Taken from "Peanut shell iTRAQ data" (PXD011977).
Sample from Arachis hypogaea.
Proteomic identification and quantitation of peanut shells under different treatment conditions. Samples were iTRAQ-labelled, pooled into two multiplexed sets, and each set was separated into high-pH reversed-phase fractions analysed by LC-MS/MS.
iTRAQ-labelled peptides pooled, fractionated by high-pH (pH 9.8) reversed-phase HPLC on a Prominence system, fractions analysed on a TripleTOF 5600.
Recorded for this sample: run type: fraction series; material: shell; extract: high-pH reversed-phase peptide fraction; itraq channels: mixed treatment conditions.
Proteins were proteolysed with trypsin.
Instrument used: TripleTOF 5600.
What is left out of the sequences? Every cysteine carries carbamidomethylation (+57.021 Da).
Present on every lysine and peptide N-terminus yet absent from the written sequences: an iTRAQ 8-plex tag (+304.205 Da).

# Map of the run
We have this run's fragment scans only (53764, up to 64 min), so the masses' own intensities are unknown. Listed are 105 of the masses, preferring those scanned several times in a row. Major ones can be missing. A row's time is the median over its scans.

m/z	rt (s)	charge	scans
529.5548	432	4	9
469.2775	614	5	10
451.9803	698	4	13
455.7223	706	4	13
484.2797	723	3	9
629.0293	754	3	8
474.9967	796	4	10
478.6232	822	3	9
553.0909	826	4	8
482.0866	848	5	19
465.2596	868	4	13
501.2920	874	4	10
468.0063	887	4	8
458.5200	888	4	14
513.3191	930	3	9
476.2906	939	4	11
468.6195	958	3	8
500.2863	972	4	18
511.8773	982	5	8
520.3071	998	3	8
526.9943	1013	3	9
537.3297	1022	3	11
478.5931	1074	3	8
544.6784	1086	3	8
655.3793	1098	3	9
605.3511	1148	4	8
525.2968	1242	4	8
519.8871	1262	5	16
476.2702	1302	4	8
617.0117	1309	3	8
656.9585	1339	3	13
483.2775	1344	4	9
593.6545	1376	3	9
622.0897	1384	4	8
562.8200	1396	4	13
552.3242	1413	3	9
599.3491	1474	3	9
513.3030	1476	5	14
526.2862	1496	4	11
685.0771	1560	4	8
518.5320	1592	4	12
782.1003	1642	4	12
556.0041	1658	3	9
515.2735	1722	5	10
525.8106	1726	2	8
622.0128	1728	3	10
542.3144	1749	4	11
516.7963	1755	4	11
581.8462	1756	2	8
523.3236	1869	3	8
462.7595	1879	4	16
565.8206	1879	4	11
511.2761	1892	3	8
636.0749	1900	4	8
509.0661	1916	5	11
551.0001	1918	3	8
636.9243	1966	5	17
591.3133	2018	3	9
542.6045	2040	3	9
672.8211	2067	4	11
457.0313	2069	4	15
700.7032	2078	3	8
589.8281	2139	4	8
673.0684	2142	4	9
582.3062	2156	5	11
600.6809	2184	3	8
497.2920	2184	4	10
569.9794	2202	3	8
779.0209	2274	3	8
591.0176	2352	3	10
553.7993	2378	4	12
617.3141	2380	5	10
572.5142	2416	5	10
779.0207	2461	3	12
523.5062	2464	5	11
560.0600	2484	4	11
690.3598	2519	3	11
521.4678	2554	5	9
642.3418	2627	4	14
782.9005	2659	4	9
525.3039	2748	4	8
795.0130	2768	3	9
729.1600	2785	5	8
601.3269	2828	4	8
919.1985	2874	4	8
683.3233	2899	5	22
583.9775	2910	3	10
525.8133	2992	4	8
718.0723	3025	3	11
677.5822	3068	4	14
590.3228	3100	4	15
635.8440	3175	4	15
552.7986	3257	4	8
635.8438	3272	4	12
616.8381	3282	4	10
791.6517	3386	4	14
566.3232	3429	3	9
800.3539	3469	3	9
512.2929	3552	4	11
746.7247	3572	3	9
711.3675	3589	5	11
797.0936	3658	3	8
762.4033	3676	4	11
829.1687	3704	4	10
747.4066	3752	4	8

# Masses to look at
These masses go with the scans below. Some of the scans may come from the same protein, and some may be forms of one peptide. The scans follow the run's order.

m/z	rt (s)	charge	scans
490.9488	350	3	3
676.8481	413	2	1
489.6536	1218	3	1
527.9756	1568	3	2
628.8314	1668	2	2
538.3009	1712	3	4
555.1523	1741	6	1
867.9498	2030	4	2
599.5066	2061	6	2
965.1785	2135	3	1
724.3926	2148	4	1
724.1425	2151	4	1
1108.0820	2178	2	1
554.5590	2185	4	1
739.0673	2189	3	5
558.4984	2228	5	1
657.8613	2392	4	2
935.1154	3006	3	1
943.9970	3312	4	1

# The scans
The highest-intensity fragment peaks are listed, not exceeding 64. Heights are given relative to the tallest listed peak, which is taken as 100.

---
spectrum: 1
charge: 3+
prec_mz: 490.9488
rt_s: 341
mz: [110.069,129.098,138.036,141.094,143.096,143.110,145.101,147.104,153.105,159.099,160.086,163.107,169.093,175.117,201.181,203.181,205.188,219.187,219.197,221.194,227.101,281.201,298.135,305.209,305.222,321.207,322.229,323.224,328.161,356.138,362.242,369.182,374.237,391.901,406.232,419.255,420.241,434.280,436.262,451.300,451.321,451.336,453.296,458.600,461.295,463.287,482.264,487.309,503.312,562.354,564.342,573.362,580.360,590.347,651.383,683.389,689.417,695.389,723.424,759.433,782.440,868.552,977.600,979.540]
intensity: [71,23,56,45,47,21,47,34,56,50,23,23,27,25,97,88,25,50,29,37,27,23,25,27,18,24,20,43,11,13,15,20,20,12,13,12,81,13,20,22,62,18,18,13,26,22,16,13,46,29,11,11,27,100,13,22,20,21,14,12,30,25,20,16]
Peak assignments: {"y1 +K": 451.321, "y2 +E": 580.360, "y3 +D": 695.389, "b1 +N(+0.98)": 420.241, "b3 +AV": 590.347, "b4 +V": 689.417, "a2": 463.287, "a3": 562.354}
Best match: N(+0.98)AVVSDEK - near certain
Source protein: Uncharacterized protein (Ahy_B06g079784, A0A444YG83)

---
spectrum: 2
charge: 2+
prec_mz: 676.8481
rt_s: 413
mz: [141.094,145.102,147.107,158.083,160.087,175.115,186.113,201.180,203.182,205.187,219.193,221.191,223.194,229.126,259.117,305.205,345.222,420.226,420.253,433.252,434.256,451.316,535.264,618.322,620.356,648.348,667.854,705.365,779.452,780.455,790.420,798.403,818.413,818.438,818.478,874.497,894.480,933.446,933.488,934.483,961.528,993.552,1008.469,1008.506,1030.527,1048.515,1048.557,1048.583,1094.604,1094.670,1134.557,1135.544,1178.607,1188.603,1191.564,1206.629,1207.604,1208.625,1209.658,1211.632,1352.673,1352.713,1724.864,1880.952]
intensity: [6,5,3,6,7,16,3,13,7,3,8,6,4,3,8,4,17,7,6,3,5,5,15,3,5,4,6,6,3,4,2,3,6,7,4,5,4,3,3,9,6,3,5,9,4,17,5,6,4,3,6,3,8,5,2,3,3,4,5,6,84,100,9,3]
Peak assignments: {"y1 +R": 175.115, "y3 +VA": 345.222, "y6 +GTD": 618.322, "y7 +S": 705.365, "y8 +L": 818.438, "y9 +D": 933.446, "b2 +DD": 535.264, "b3 +L": 648.348, "b7": 1008.469, "b9 +VA": 1178.607, "y2-NH3": 229.126, "a3": 620.356, "parent-H2O 2+": 667.854}
Best match: DDLSGTDVAR - near certain
Source protein: ACT domain-containing protein (Ahy_B03g068763, A0A445AAT5)

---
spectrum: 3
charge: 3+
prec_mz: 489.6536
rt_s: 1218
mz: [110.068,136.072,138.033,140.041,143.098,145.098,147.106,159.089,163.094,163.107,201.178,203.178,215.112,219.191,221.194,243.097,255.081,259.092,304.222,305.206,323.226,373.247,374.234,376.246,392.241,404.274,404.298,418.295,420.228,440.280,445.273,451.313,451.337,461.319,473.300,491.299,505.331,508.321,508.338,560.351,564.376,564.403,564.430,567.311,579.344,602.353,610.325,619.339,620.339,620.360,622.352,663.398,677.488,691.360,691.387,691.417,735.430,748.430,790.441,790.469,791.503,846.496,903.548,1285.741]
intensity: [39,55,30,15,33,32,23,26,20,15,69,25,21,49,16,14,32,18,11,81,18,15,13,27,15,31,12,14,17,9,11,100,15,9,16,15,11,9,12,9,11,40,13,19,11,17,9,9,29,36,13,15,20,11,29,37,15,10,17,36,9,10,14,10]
Peak assignments: {"y1 +K": 451.313, "y2 +L": 564.403, "y3 +I": 677.488, "b1 +V": 404.274, "b3 +SE": 620.360, "b4 +A": 691.387, "b5 +V": 790.469, "b6 +I": 903.548, "b2-H2O": 473.300, "b3-H2O": 602.353, "a4": 663.398}
Best match: VSEAVILK - near certain
Source protein: ACT domain-containing protein (Ahy_B03g068763, A0A445AAT5)

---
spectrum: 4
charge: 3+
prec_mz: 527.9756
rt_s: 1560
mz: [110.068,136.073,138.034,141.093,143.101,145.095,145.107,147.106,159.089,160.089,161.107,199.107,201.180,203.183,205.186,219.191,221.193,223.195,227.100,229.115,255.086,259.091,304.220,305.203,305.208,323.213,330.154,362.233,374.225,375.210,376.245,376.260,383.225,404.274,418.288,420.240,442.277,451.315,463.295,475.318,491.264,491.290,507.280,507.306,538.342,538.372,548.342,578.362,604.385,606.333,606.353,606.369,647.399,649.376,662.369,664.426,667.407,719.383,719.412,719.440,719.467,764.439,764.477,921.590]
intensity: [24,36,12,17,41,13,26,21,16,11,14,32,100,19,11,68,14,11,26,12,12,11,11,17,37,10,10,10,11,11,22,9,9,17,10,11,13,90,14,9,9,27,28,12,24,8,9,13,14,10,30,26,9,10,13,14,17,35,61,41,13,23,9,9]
Peak assignments: {"y1 +K": 451.315, "y2 +S": 538.342, "y4 +PE": 764.439, "b1 +W": 491.290, "b2 +L": 604.385, "b3 +D": 719.412, "y3-H2O": 649.376, "a1": 463.295, "W immonium": 159.089}
Best match: WLDVPESK - near certain
Source protein: C2 domain-containing protein (Ahy_A04g020162, A0A445DHA9)

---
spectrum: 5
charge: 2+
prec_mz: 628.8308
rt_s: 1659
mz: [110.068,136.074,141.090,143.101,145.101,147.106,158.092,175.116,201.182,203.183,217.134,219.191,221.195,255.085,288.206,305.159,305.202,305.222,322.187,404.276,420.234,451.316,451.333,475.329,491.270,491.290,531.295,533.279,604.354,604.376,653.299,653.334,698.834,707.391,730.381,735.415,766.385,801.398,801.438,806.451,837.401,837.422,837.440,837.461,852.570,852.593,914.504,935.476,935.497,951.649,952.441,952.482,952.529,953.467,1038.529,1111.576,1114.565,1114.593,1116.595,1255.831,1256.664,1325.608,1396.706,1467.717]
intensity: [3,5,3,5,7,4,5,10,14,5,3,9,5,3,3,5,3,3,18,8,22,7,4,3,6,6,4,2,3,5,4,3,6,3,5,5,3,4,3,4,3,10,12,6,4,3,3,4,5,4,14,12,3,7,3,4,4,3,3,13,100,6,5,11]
Peak assignments: {"y1 +R": 175.116, "y2 +F": 322.187, "y5 +MAE": 653.299, "y6 +I": 766.385, "y7 +A": 837.422, "b1 +D": 420.234, "b2 +A": 491.270, "b3 +I": 604.354, "b5 +MA": 806.451, "b6 +E": 935.476, "y1-NH3": 158.092, "y2-NH3": 305.159}
Best match: DAIMAEFR - near certain
Source protein: RNA helicase (Ahy_A03g010384, A0A445DMJ3)

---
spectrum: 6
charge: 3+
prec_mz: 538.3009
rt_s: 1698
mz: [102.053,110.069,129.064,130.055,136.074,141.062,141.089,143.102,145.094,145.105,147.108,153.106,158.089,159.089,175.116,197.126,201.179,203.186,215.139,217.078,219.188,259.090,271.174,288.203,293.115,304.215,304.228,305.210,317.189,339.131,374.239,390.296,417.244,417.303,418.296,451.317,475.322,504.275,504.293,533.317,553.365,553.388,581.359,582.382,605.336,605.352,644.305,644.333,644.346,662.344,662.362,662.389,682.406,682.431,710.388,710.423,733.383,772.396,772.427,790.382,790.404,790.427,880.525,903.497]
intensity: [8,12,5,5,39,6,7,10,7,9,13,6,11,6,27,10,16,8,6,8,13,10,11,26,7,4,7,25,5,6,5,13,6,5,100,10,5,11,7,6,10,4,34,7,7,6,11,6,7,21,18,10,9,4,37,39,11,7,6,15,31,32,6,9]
Peak assignments: {"y1 +R": 175.116, "y2 +I": 288.203, "y3 +E": 417.244, "y4 +S": 504.275, "y6 +GT": 662.344, "y7 +A": 733.383, "y8 +G": 790.404, "y9 +I": 903.497, "b1 +L": 418.296, "b2 +Y": 581.359, "y2-NH3": 271.174, "y6-H2O": 644.333, "y8-H2O": 772.396, "a1": 390.296, "a2": 553.365, "a3": 682.406, "GA internal": 129.064, "YE internal": 293.115, "E immonium": 102.053, "Y immonium": 136.074, "intact tag": 305.210}
Best match: LYEIGAGTSEIR - near certain
Source protein: Isovaleryl-CoA dehydrogenase, mitochondrial (Ahy_B03g068491, A0A445A9V4)

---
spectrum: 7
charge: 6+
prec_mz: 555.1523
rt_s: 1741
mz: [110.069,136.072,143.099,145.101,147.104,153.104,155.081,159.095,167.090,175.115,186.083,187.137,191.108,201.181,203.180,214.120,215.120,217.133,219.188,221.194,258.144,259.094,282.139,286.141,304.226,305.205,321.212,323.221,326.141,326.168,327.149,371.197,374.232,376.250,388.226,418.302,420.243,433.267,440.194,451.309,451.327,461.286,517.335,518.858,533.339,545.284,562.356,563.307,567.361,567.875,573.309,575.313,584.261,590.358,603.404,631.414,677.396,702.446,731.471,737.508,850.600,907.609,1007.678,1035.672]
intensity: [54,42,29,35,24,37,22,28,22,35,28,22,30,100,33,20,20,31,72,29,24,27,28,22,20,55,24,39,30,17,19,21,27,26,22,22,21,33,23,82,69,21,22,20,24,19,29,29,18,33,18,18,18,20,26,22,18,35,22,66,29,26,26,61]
Peak assignments: {"y1 +K": 451.309, "b1 +K": 737.508, "b2 +I": 850.600, "b3 +G": 907.609, "b4 +Q": 1035.672, "b5 2+ +V": 567.875, "b6 2+ +A": 603.404, "y2-NH3": 562.356, "a4": 1007.678}
Best match: KIGQVAIGGPGGNPFLGQQMSTQK - very likely
Source protein: Uncharacterized protein (Ahy_B06g079784, A0A444YG83)

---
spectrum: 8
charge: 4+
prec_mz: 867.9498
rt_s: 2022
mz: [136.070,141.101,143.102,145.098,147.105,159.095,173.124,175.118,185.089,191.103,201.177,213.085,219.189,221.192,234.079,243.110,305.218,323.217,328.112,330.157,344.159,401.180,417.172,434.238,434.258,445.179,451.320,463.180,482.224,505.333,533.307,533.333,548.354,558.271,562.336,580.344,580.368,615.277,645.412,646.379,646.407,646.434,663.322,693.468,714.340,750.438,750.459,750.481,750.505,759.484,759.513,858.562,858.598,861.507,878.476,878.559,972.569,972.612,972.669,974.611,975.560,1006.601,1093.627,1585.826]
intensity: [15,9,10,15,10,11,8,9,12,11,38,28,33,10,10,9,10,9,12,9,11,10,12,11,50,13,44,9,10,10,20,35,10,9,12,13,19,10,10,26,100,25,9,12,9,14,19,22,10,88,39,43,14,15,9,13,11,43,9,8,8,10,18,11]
Peak assignments: {"y1 +K": 451.320, "y2 +E": 580.368, "y4 +GL": 750.459, "y6 +QQ": 1006.601, "y7 +S": 1093.627, "b1 +E": 434.258, "b2 +V": 533.333, "b3 +L": 646.407, "b4 +I": 759.484, "b5 +V": 858.562, "b6 +N": 972.612, "y5-NH3": 861.507, "a2": 505.333, "NQ internal": 243.110, "SQQ internal": 344.159, "SQQG internal": 401.180, "SSNQ internal": 417.172, "PTSSNQ internal": 615.277}
Best match: EVLIVNPTSSNQVDPDYSLSQQGLEK - very likely
Source protein: ACT domain-containing protein (Ahy_B03g068763, A0A445AAT5)

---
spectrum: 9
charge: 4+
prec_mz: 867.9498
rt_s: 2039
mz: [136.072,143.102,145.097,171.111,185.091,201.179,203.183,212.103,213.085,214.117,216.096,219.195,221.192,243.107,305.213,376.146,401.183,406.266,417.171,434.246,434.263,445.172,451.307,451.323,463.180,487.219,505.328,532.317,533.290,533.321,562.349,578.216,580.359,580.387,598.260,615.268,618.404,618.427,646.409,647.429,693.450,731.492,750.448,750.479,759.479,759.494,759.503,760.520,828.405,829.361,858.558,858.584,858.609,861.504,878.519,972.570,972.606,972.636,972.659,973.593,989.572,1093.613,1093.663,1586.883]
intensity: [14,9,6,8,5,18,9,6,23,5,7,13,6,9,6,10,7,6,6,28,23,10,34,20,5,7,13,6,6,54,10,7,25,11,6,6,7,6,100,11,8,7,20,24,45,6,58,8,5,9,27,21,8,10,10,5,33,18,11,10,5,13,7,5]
Same precursor as scan 8 and at about the same time. Recurring here: that scan's b2, b3, b4, b5, b6, y1, y2 and y7.
Peak assignments: {"y1 +K": 451.323, "y2 +E": 580.359, "y3 +L": 693.450, "y4 +G": 750.479, "y5 +Q": 878.519, "y7 +SQ": 1093.613, "b1 +E": 434.263, "b2 +V": 533.321, "b3 +L": 646.409, "b4 +I": 759.494, "b5 +V": 858.558, "b6 +N": 972.606, "b12": 1586.883, "y2-H2O": 562.349, "y5-NH3": 861.504, "y6-NH3": 989.572, "a1": 406.266, "a2": 505.328, "a3": 618.404, "NP internal": 212.103, "VN internal": 214.117, "SQ internal": 216.096, "SSNQ internal": 417.171, "PTSSN internal": 487.219, "intact tag": 305.213}
Best match: EVLIVNPTSSNQVDPDYSLSQQGLEK - near certain
Source protein: ACT domain-containing protein (Ahy_B03g068763, A0A445AAT5)

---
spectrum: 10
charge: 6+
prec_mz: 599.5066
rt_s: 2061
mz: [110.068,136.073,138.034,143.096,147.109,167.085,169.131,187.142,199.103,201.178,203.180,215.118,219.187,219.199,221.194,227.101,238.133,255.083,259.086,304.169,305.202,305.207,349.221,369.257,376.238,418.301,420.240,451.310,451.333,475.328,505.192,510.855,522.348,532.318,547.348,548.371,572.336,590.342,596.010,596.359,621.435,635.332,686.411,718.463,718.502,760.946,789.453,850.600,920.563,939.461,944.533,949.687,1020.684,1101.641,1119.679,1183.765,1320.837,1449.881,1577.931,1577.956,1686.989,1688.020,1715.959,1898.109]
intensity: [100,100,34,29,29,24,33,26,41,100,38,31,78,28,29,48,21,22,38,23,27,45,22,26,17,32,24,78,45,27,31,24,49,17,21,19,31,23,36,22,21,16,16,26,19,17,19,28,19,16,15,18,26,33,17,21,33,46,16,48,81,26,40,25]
Peak assignments: {"y1 +K": 451.310, "y2 +A": 522.348, "y3 +V": 621.435, "y4 +P": 718.463, "b1 2+ +K": 369.257, "b2 +L": 850.600, "b3 2+ +V": 475.328, "b4 +A": 1020.684, "b4 2+": 510.855, "b5 +Y": 1183.765, "b6 +H": 1320.837, "b7 +E": 1449.881, "b8 2+ +A": 760.946, "b9 +G": 1577.931, "b9 2+": 789.453, "b10 3+ +H": 572.336, "b11 3+ +A": 596.010, "PEYD internal": 505.192, "Y immonium": 136.073}
Best match: KLVAYHEAGHALVGALMPEYDPVAK - near certain
Source protein: Uncharacterized protein (Ahy_B06g079784, A0A444YG83)

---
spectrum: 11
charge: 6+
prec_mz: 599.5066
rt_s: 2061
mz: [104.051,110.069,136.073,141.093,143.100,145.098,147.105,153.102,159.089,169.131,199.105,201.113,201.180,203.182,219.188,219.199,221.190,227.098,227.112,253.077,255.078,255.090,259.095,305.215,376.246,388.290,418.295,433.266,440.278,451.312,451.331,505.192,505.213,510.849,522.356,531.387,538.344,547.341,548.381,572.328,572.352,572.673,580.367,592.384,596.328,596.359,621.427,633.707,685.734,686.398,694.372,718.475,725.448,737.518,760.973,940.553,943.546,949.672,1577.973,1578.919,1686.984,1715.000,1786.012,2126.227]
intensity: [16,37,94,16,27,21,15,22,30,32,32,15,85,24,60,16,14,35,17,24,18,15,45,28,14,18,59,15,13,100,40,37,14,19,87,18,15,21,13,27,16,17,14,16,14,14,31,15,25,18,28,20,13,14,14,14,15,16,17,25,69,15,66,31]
The same precursor as scan 10 and at about the same time. Recurring here: scan 10's b4 2+, b10 3+, y1, y2, y3 and y4.
Peak assignments: {"y1 +K": 451.312, "y2 +A": 522.356, "y3 +V": 621.427, "y4 +P": 718.475, "b1 +K": 737.518, "b3 +LV": 949.672, "b4 2+ +A": 510.849, "b5 2+ +Y": 592.384, "b7 2+ +HE": 725.448, "b10 +AGH": 1715.000, "b10 3+": 572.328, "b11 +A": 1786.012, "b12 3+ +L": 633.707, "b14 3+ +VG": 685.734, "b15 +A": 2126.227, "a10": 1686.984, "PEYD internal": 505.192, "M immonium": 104.051, "H immonium": 110.069, "Y immonium": 136.073}
Best match: KLVAYHEAGHALVGALMPEYDPVAK - near certain
Source protein: Uncharacterized protein (Ahy_B06g079784, A0A444YG83)

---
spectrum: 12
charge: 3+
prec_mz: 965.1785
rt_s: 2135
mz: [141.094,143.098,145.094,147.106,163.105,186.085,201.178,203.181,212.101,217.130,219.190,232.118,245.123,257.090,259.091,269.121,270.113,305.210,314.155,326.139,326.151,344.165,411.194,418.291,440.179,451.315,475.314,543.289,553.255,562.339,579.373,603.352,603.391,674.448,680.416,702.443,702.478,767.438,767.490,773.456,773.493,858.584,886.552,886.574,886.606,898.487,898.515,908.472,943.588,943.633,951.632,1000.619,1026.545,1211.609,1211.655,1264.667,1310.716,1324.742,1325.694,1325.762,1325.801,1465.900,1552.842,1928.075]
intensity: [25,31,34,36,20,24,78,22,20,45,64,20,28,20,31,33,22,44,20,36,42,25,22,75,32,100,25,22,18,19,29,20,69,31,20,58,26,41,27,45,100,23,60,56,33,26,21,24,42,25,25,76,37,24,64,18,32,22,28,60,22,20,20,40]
Peak assignments: {"y1 +K": 451.315, "y2 +Q": 579.373, "y3 +T": 680.416, "y5 +MS": 898.487, "y6 +Q": 1026.545, "y8 +GQ": 1211.655, "y9 +L": 1324.742, "b1 +I": 418.291, "b2 +G": 475.314, "b4 +QV": 702.443, "b5 +A": 773.493, "b6 +I": 886.574, "b7 +G": 943.588, "b8 +G": 1000.619, "b12": 1325.762, "b14-NH3": 1552.842, "a4": 674.448, "GGP internal": 212.101, "PFLGQ internal": 543.289, "intact tag": 305.210}
Best match: IGQVAIGGPGGNPFLGQQMSTQK - near certain
Source protein: Uncharacterized protein (Ahy_B06g079784, A0A444YG83)

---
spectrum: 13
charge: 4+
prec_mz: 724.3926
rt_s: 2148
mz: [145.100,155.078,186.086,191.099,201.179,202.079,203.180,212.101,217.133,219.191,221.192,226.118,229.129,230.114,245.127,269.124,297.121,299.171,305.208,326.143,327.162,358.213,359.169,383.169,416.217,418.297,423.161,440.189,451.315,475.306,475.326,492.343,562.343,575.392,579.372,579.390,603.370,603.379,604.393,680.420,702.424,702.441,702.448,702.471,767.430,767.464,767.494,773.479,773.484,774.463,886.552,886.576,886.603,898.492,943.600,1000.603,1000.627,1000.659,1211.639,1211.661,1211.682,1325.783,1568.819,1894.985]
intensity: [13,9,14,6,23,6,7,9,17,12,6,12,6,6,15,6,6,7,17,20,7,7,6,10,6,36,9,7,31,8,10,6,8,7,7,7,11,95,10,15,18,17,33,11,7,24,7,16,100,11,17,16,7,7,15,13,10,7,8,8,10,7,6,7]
Peak assignments: {"y1 +K": 451.315, "y2 +Q": 579.372, "y3 +T": 680.420, "y4 +S": 767.464, "y5 +M": 898.492, "y8 +GQQ": 1211.639, "y11 +PFL": 1568.819, "b1 +I": 418.297, "b2 +G": 475.326, "b3 +Q": 603.379, "b4 +V": 702.448, "b5 +A": 773.484, "b6 +I": 886.576, "b7 +G": 943.600, "b8 +G": 1000.603, "b11 +PGG": 1211.682, "y2-NH3": 562.343, "a3": 575.392, "GQ internal": 186.086, "PF-CO internal": 217.133, "TQ internal": 230.114, "PF internal": 245.127, "GNP internal": 269.124, "QVA internal": 299.171, "PFL internal": 358.213}
Best match: IGQVAIGGPGGNPFLGQQMSTQK with an M+1 precursor - likely; or IGQVAIGGPGGN(+0.98)PFLGQQMSTQK - long shot
Source protein: Uncharacterized protein (Ahy_B06g079784, A0A444YG83)

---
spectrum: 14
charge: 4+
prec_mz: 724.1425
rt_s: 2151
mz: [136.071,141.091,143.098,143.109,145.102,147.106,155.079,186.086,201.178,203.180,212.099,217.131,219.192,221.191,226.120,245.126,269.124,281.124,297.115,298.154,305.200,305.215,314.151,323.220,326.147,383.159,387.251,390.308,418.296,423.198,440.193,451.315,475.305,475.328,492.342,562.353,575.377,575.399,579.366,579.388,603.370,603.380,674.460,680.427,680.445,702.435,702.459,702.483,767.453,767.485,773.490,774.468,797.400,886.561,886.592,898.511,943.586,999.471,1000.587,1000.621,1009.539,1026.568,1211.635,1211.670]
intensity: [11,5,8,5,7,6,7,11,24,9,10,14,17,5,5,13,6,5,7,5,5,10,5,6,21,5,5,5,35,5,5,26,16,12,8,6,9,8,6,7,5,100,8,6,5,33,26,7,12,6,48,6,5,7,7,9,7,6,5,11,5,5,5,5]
Same neutral mass as scan 12, in a different charge state and at about the same time. The peaks in common include that scan's b6, b7, b8, y1, y2, y3, y6 and y8.
Peak assignments: {"y1 +K": 451.315, "y2 +Q": 579.366, "y3 +T": 680.427, "y4 +S": 767.453, "y5 +M": 898.511, "y6 +Q": 1026.568, "y8 +GQ": 1211.635, "b1 +I": 418.296, "b3 +GQ": 603.380, "b4 +V": 702.435, "b5 +A": 773.490, "b6 +I": 886.561, "b7 +G": 943.586, "b8 +G": 1000.621, "y2-NH3": 562.353, "y6-NH3": 1009.539, "a1": 390.308, "a3": 575.377, "GQ internal": 186.086, "PF internal": 245.126, "GNP internal": 269.124, "PGGN internal": 326.147, "PGGNP internal": 423.198, "intact tag": 305.215}
Best match: IGQVAIGGPGGNPFLGQQMSTQK - near certain
Source protein: Uncharacterized protein (Ahy_B06g079784, A0A444YG83)

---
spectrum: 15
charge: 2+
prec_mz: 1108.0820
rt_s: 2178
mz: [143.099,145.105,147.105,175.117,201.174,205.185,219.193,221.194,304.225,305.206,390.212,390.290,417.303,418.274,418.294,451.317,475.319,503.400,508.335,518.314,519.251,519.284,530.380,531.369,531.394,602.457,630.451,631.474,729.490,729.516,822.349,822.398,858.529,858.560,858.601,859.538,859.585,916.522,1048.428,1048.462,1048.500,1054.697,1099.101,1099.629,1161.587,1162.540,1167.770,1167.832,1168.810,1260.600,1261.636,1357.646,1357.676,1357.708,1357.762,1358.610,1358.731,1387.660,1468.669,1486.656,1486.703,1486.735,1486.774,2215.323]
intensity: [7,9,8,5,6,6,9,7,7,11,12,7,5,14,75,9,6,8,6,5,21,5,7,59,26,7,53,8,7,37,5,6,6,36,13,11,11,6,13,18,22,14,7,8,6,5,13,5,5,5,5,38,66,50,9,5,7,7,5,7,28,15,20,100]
Peak assignments: {"y1 +R": 175.117, "y3 +SQ": 390.212, "y4 +E": 519.251, "y7 +STD": 822.349, "y9 +PE": 1048.462, "y11 +VL": 1260.600, "y12 +P": 1357.646, "y13 +E": 1486.703, "b1 +L": 418.294, "b3 +IV": 630.451, "b4 +V": 729.516, "b5 +E": 858.560, "b7 +PV": 1054.697, "b8 +L": 1167.770, "y13-H2O": 1468.669, "a3": 602.457, "parent-H2O 2+": 1099.101}
Best match: LIVVEPVLPESTDESQR - near certain
Source protein: O-methyltransferase domain-containing protein (Ahy_B10g104423, A0A444X5Q8)

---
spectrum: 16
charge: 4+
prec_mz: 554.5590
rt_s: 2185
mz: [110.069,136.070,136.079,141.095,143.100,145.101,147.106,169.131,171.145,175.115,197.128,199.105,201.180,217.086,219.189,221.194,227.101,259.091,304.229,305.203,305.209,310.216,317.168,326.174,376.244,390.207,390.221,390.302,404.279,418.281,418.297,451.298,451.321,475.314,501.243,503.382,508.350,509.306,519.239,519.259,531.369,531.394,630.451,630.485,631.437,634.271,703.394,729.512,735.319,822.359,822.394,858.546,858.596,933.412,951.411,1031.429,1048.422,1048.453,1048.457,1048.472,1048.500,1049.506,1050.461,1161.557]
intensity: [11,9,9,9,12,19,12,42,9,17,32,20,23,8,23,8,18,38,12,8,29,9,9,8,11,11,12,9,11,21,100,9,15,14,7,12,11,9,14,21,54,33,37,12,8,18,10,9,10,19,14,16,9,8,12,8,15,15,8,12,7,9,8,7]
The same neutral mass as scan 15, at another charge and at about the same time. The peaks in common include scan 15's b1, b3, b4, b5, y3, y4, y7 and y9.
Peak assignments: {"y3 +SQR": 390.207, "y4 +E": 519.259, "y5 +D": 634.271, "y6 +T": 735.319, "y7 +S": 822.359, "y8 +E": 951.411, "y9 +P": 1048.453, "y10 +L": 1161.557, "b1 +L": 418.297, "b3 +IV": 630.451, "b4 +V": 729.512, "b5 +E": 858.546, "y4-H2O": 501.243, "y9-NH3": 1031.429, "a1": 390.302, "a2": 503.382}
Best match: LIVVEPVLPESTDESQR - near certain
Source protein: O-methyltransferase domain-containing protein (Ahy_B10g104423, A0A444X5Q8)

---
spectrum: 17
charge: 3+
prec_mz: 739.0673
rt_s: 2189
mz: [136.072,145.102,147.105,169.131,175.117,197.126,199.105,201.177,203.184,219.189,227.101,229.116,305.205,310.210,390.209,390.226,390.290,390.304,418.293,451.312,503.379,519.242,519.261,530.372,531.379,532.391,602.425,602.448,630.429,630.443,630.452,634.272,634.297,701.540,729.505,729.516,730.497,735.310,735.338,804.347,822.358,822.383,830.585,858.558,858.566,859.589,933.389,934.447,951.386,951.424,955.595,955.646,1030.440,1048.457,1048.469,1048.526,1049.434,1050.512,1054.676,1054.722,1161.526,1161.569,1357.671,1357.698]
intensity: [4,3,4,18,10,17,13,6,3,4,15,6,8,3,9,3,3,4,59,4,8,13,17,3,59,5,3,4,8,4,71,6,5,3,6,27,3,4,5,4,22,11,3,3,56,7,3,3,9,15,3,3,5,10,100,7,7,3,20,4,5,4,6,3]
The same neutral mass as scan 16, in a different charge state and at about the same time. Shared peaks include that scan's b3, b4, b5, y3, y4, y5, y7 and y9.
Peak assignments: {"y1 +R": 175.117, "y3 +SQ": 390.209, "y4 +E": 519.261, "y5 +D": 634.272, "y6 +T": 735.338, "y7 +S": 822.358, "y8 +E": 951.386, "y9 +P": 1048.457, "y10 +L": 1161.526, "y12 +PV": 1357.671, "b1 +L": 418.293, "b2 +I": 531.379, "b3 +V": 630.452, "b4 +V": 729.516, "b5 +E": 858.558, "b6 +P": 955.595, "b7 +V": 1054.676, "y7-H2O": 804.347, "y8-H2O": 933.389, "y9-H2O": 1030.440, "a1": 390.304, "a2": 503.379, "a3": 602.448, "EP internal": 227.101, "VE internal": 229.116, "PVL internal": 310.210}
Best match: LIVVEPVLPESTDESQR - near certain
Source protein: O-methyltransferase domain-containing protein (Ahy_B10g104423, A0A444X5Q8)

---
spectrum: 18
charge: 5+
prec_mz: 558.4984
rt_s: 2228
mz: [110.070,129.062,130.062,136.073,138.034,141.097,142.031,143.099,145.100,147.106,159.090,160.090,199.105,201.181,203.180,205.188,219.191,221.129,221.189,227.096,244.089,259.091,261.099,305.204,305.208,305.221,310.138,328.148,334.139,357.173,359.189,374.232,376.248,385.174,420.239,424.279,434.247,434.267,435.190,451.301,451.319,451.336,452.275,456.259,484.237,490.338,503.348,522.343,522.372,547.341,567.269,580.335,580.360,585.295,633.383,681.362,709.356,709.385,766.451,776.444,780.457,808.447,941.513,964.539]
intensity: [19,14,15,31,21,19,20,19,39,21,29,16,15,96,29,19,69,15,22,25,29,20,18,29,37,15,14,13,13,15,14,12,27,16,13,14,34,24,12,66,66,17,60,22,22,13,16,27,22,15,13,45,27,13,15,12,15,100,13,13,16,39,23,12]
Peak assignments: {"y1 +K": 451.319, "y7": 964.539, "b1 +F": 452.275, "b2 +Q": 580.335, "b3 +E": 709.385, "b4 +V": 808.447, "y3-NH3": 633.383, "a1": 424.279, "a4": 780.457, "PET-H2O internal": 310.138, "PET internal": 328.148, "FAD internal": 334.139, "PETG internal": 385.174, "TFAD internal": 435.190, "PETGV internal": 484.237}
Best match: FQEVPETGVTFADVAGADQAK - very likely
Source protein: Uncharacterized protein (Ahy_B06g079784, A0A444YG83)

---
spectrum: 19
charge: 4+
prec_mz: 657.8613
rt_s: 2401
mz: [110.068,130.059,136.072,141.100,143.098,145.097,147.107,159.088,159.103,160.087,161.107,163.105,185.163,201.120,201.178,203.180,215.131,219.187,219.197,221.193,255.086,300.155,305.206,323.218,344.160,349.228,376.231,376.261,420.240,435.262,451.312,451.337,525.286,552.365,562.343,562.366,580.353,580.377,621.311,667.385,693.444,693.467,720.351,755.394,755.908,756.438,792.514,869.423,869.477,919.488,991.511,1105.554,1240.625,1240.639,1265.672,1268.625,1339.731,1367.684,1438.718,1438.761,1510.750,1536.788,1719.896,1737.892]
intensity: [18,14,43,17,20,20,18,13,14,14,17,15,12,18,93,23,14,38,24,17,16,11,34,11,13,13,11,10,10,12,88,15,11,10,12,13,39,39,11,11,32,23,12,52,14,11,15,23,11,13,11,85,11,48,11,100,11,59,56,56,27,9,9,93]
Peak assignments: {"y1 +K": 451.312, "y2 +E": 580.353, "y3 +L": 693.444, "y4 +V": 792.514, "b6": 991.511, "b7 +N": 1105.554, "b8 +Y": 1268.625, "b9 +V": 1367.684, "b10 +A": 1438.718, "b11 2+ +A": 755.394, "b13 +LD": 1737.892, "b13 2+": 869.423, "y2-H2O": 562.343, "a8": 1240.625, "ALD internal": 300.155}
Best match: AQSRDENYVAALDVVLEK - near certain
Source protein: ACT domain-containing protein (Ahy_B03g068763, A0A445AAT5)

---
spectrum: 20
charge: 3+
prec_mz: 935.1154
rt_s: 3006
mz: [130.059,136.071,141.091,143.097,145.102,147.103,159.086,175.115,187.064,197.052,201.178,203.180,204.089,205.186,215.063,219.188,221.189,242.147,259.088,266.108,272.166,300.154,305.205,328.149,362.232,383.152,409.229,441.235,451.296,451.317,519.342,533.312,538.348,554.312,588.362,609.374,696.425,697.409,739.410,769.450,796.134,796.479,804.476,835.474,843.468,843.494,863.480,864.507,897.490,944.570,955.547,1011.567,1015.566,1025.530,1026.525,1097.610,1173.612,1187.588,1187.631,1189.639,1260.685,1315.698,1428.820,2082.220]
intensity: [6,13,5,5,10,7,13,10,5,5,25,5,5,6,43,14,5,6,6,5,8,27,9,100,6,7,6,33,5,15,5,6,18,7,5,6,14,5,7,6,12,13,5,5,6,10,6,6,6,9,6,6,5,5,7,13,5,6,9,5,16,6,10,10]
Peak assignments: {"y3 +HPR": 409.229, "y8": 863.480, "y10 +YF": 1173.612, "b2 +TL": 519.342, "b5 +SYQ": 897.490, "b3-H2O": 588.362}
Best match: TLSYQEAWEMSYFGANVLHPR - very likely
Source protein: ACT domain-containing protein (Ahy_B03g068763, A0A445AAT5)

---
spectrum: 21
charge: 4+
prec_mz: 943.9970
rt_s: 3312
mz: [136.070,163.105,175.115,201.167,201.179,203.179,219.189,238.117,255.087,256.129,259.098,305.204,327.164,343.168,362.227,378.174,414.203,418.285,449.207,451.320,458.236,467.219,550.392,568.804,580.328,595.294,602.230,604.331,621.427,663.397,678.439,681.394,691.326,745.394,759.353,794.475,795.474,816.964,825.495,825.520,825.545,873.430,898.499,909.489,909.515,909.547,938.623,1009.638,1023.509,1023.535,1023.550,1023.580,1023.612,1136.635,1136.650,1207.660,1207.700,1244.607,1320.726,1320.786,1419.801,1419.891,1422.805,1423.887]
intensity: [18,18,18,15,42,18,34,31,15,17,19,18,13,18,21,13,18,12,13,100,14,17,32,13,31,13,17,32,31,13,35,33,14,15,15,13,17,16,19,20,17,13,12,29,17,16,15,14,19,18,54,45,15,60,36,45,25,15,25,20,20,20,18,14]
Peak assignments: {"y1 +K": 451.320, "y2 +V": 550.392, "y3 +A": 621.427, "y4 +G": 678.439, "y5 +F": 825.520, "y7 +AI": 1009.638, "y11 2+": 663.397, "y12 +P": 1422.805, "y15 2+ +AGV": 825.495, "b1 +G": 362.227, "b3 +FA": 580.328, "b4 +T": 681.394, "b5 +I": 794.475, "b6 +D": 909.489, "b7 +N": 1023.535, "b8 +L": 1136.635, "b9 +A": 1207.660, "b10 +L": 1320.726, "b11 +V": 1419.801, "y15-NH3 2+": 816.964, "PGT internal": 256.129, "DNLA internal": 414.203}
Best match: GFATIDNLALVNVEGTGM(+15.99)AGVPGTASAIFGAVK - very likely
Source protein: ACT domain-containing protein (Ahy_B03g068763, A0A445AAT5)

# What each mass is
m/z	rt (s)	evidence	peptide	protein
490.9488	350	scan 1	N(+0.98)AVVSDEK	Uncharacterized protein (A0A444YG83)
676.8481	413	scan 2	DDLSGTDVAR	ACT domain-containing protein (A0A445AAT5)
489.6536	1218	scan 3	VSEAVILK	ACT domain-containing protein (A0A445AAT5)
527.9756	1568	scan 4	WLDVPESK	C2 domain-containing protein (A0A445DHA9)
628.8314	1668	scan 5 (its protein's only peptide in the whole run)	DAIMAEFR	RNA helicase (A0A445DMJ3) (rests on one peptide)
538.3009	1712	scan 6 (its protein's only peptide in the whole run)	LYEIGAGTSEIR	Isovaleryl-CoA dehydrogenase, mitochondrial (A0A445A9V4) (rests on one peptide)
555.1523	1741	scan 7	KIGQVAIGGPGGNPFLGQQMSTQK	Uncharacterized protein (A0A444YG83)
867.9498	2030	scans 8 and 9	EVLIVNPTSSNQVDPDYSLSQQGLEK	ACT domain-containing protein (A0A445AAT5)
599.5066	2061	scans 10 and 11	KLVAYHEAGHALVGALMPEYDPVAK	Uncharacterized protein (A0A444YG83)
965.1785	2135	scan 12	IGQVAIGGPGGNPFLGQQMSTQK	Uncharacterized protein (A0A444YG83)
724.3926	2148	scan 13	IGQVAIGGPGGNPFLGQQMSTQK with an M+1 precursor (modification uncertain)	Uncharacterized protein (A0A444YG83)
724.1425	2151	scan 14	IGQVAIGGPGGNPFLGQQMSTQK	Uncharacterized protein (A0A444YG83)
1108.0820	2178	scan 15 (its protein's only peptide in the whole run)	LIVVEPVLPESTDESQR	O-methyltransferase domain-containing protein (A0A444X5Q8) (rests on one peptide)
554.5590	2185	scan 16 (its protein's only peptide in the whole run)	LIVVEPVLPESTDESQR	O-methyltransferase domain-containing protein (A0A444X5Q8) (rests on one peptide)
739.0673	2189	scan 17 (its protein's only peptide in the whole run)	LIVVEPVLPESTDESQR	O-methyltransferase domain-containing protein (A0A444X5Q8) (rests on one peptide)
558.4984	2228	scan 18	FQEVPETGVTFADVAGADQAK	Uncharacterized protein (A0A444YG83)
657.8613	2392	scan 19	AQSRDENYVAALDVVLEK	ACT domain-containing protein (A0A445AAT5)
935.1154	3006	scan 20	TLSYQEAWEMSYFGANVLHPR	ACT domain-containing protein (A0A445AAT5)
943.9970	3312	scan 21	GFATIDNLALVNVEGTGM(+15.99)AGVPGTASAIFGAVK	ACT domain-containing protein (A0A445AAT5)

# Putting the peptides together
- Scans 1, 7, 10, 11, 12, 13, 14 and 18: 5 peptides of Uncharacterized protein (Ahy_B06g079784, A0A444YG83). These scans cover residues 1578-1598, 1837-1844, 1846-1870 and 1952-1975 of its 2043 residues.
- Scans 2, 3, 8, 9, 19, 20 and 21: 6 peptides of ACT domain-containing protein (Ahy_B03g068763, A0A445AAT5). These scans cover residues 143-160, 251-276, 341-369, 416-448 and 782-791 of its 932 residues.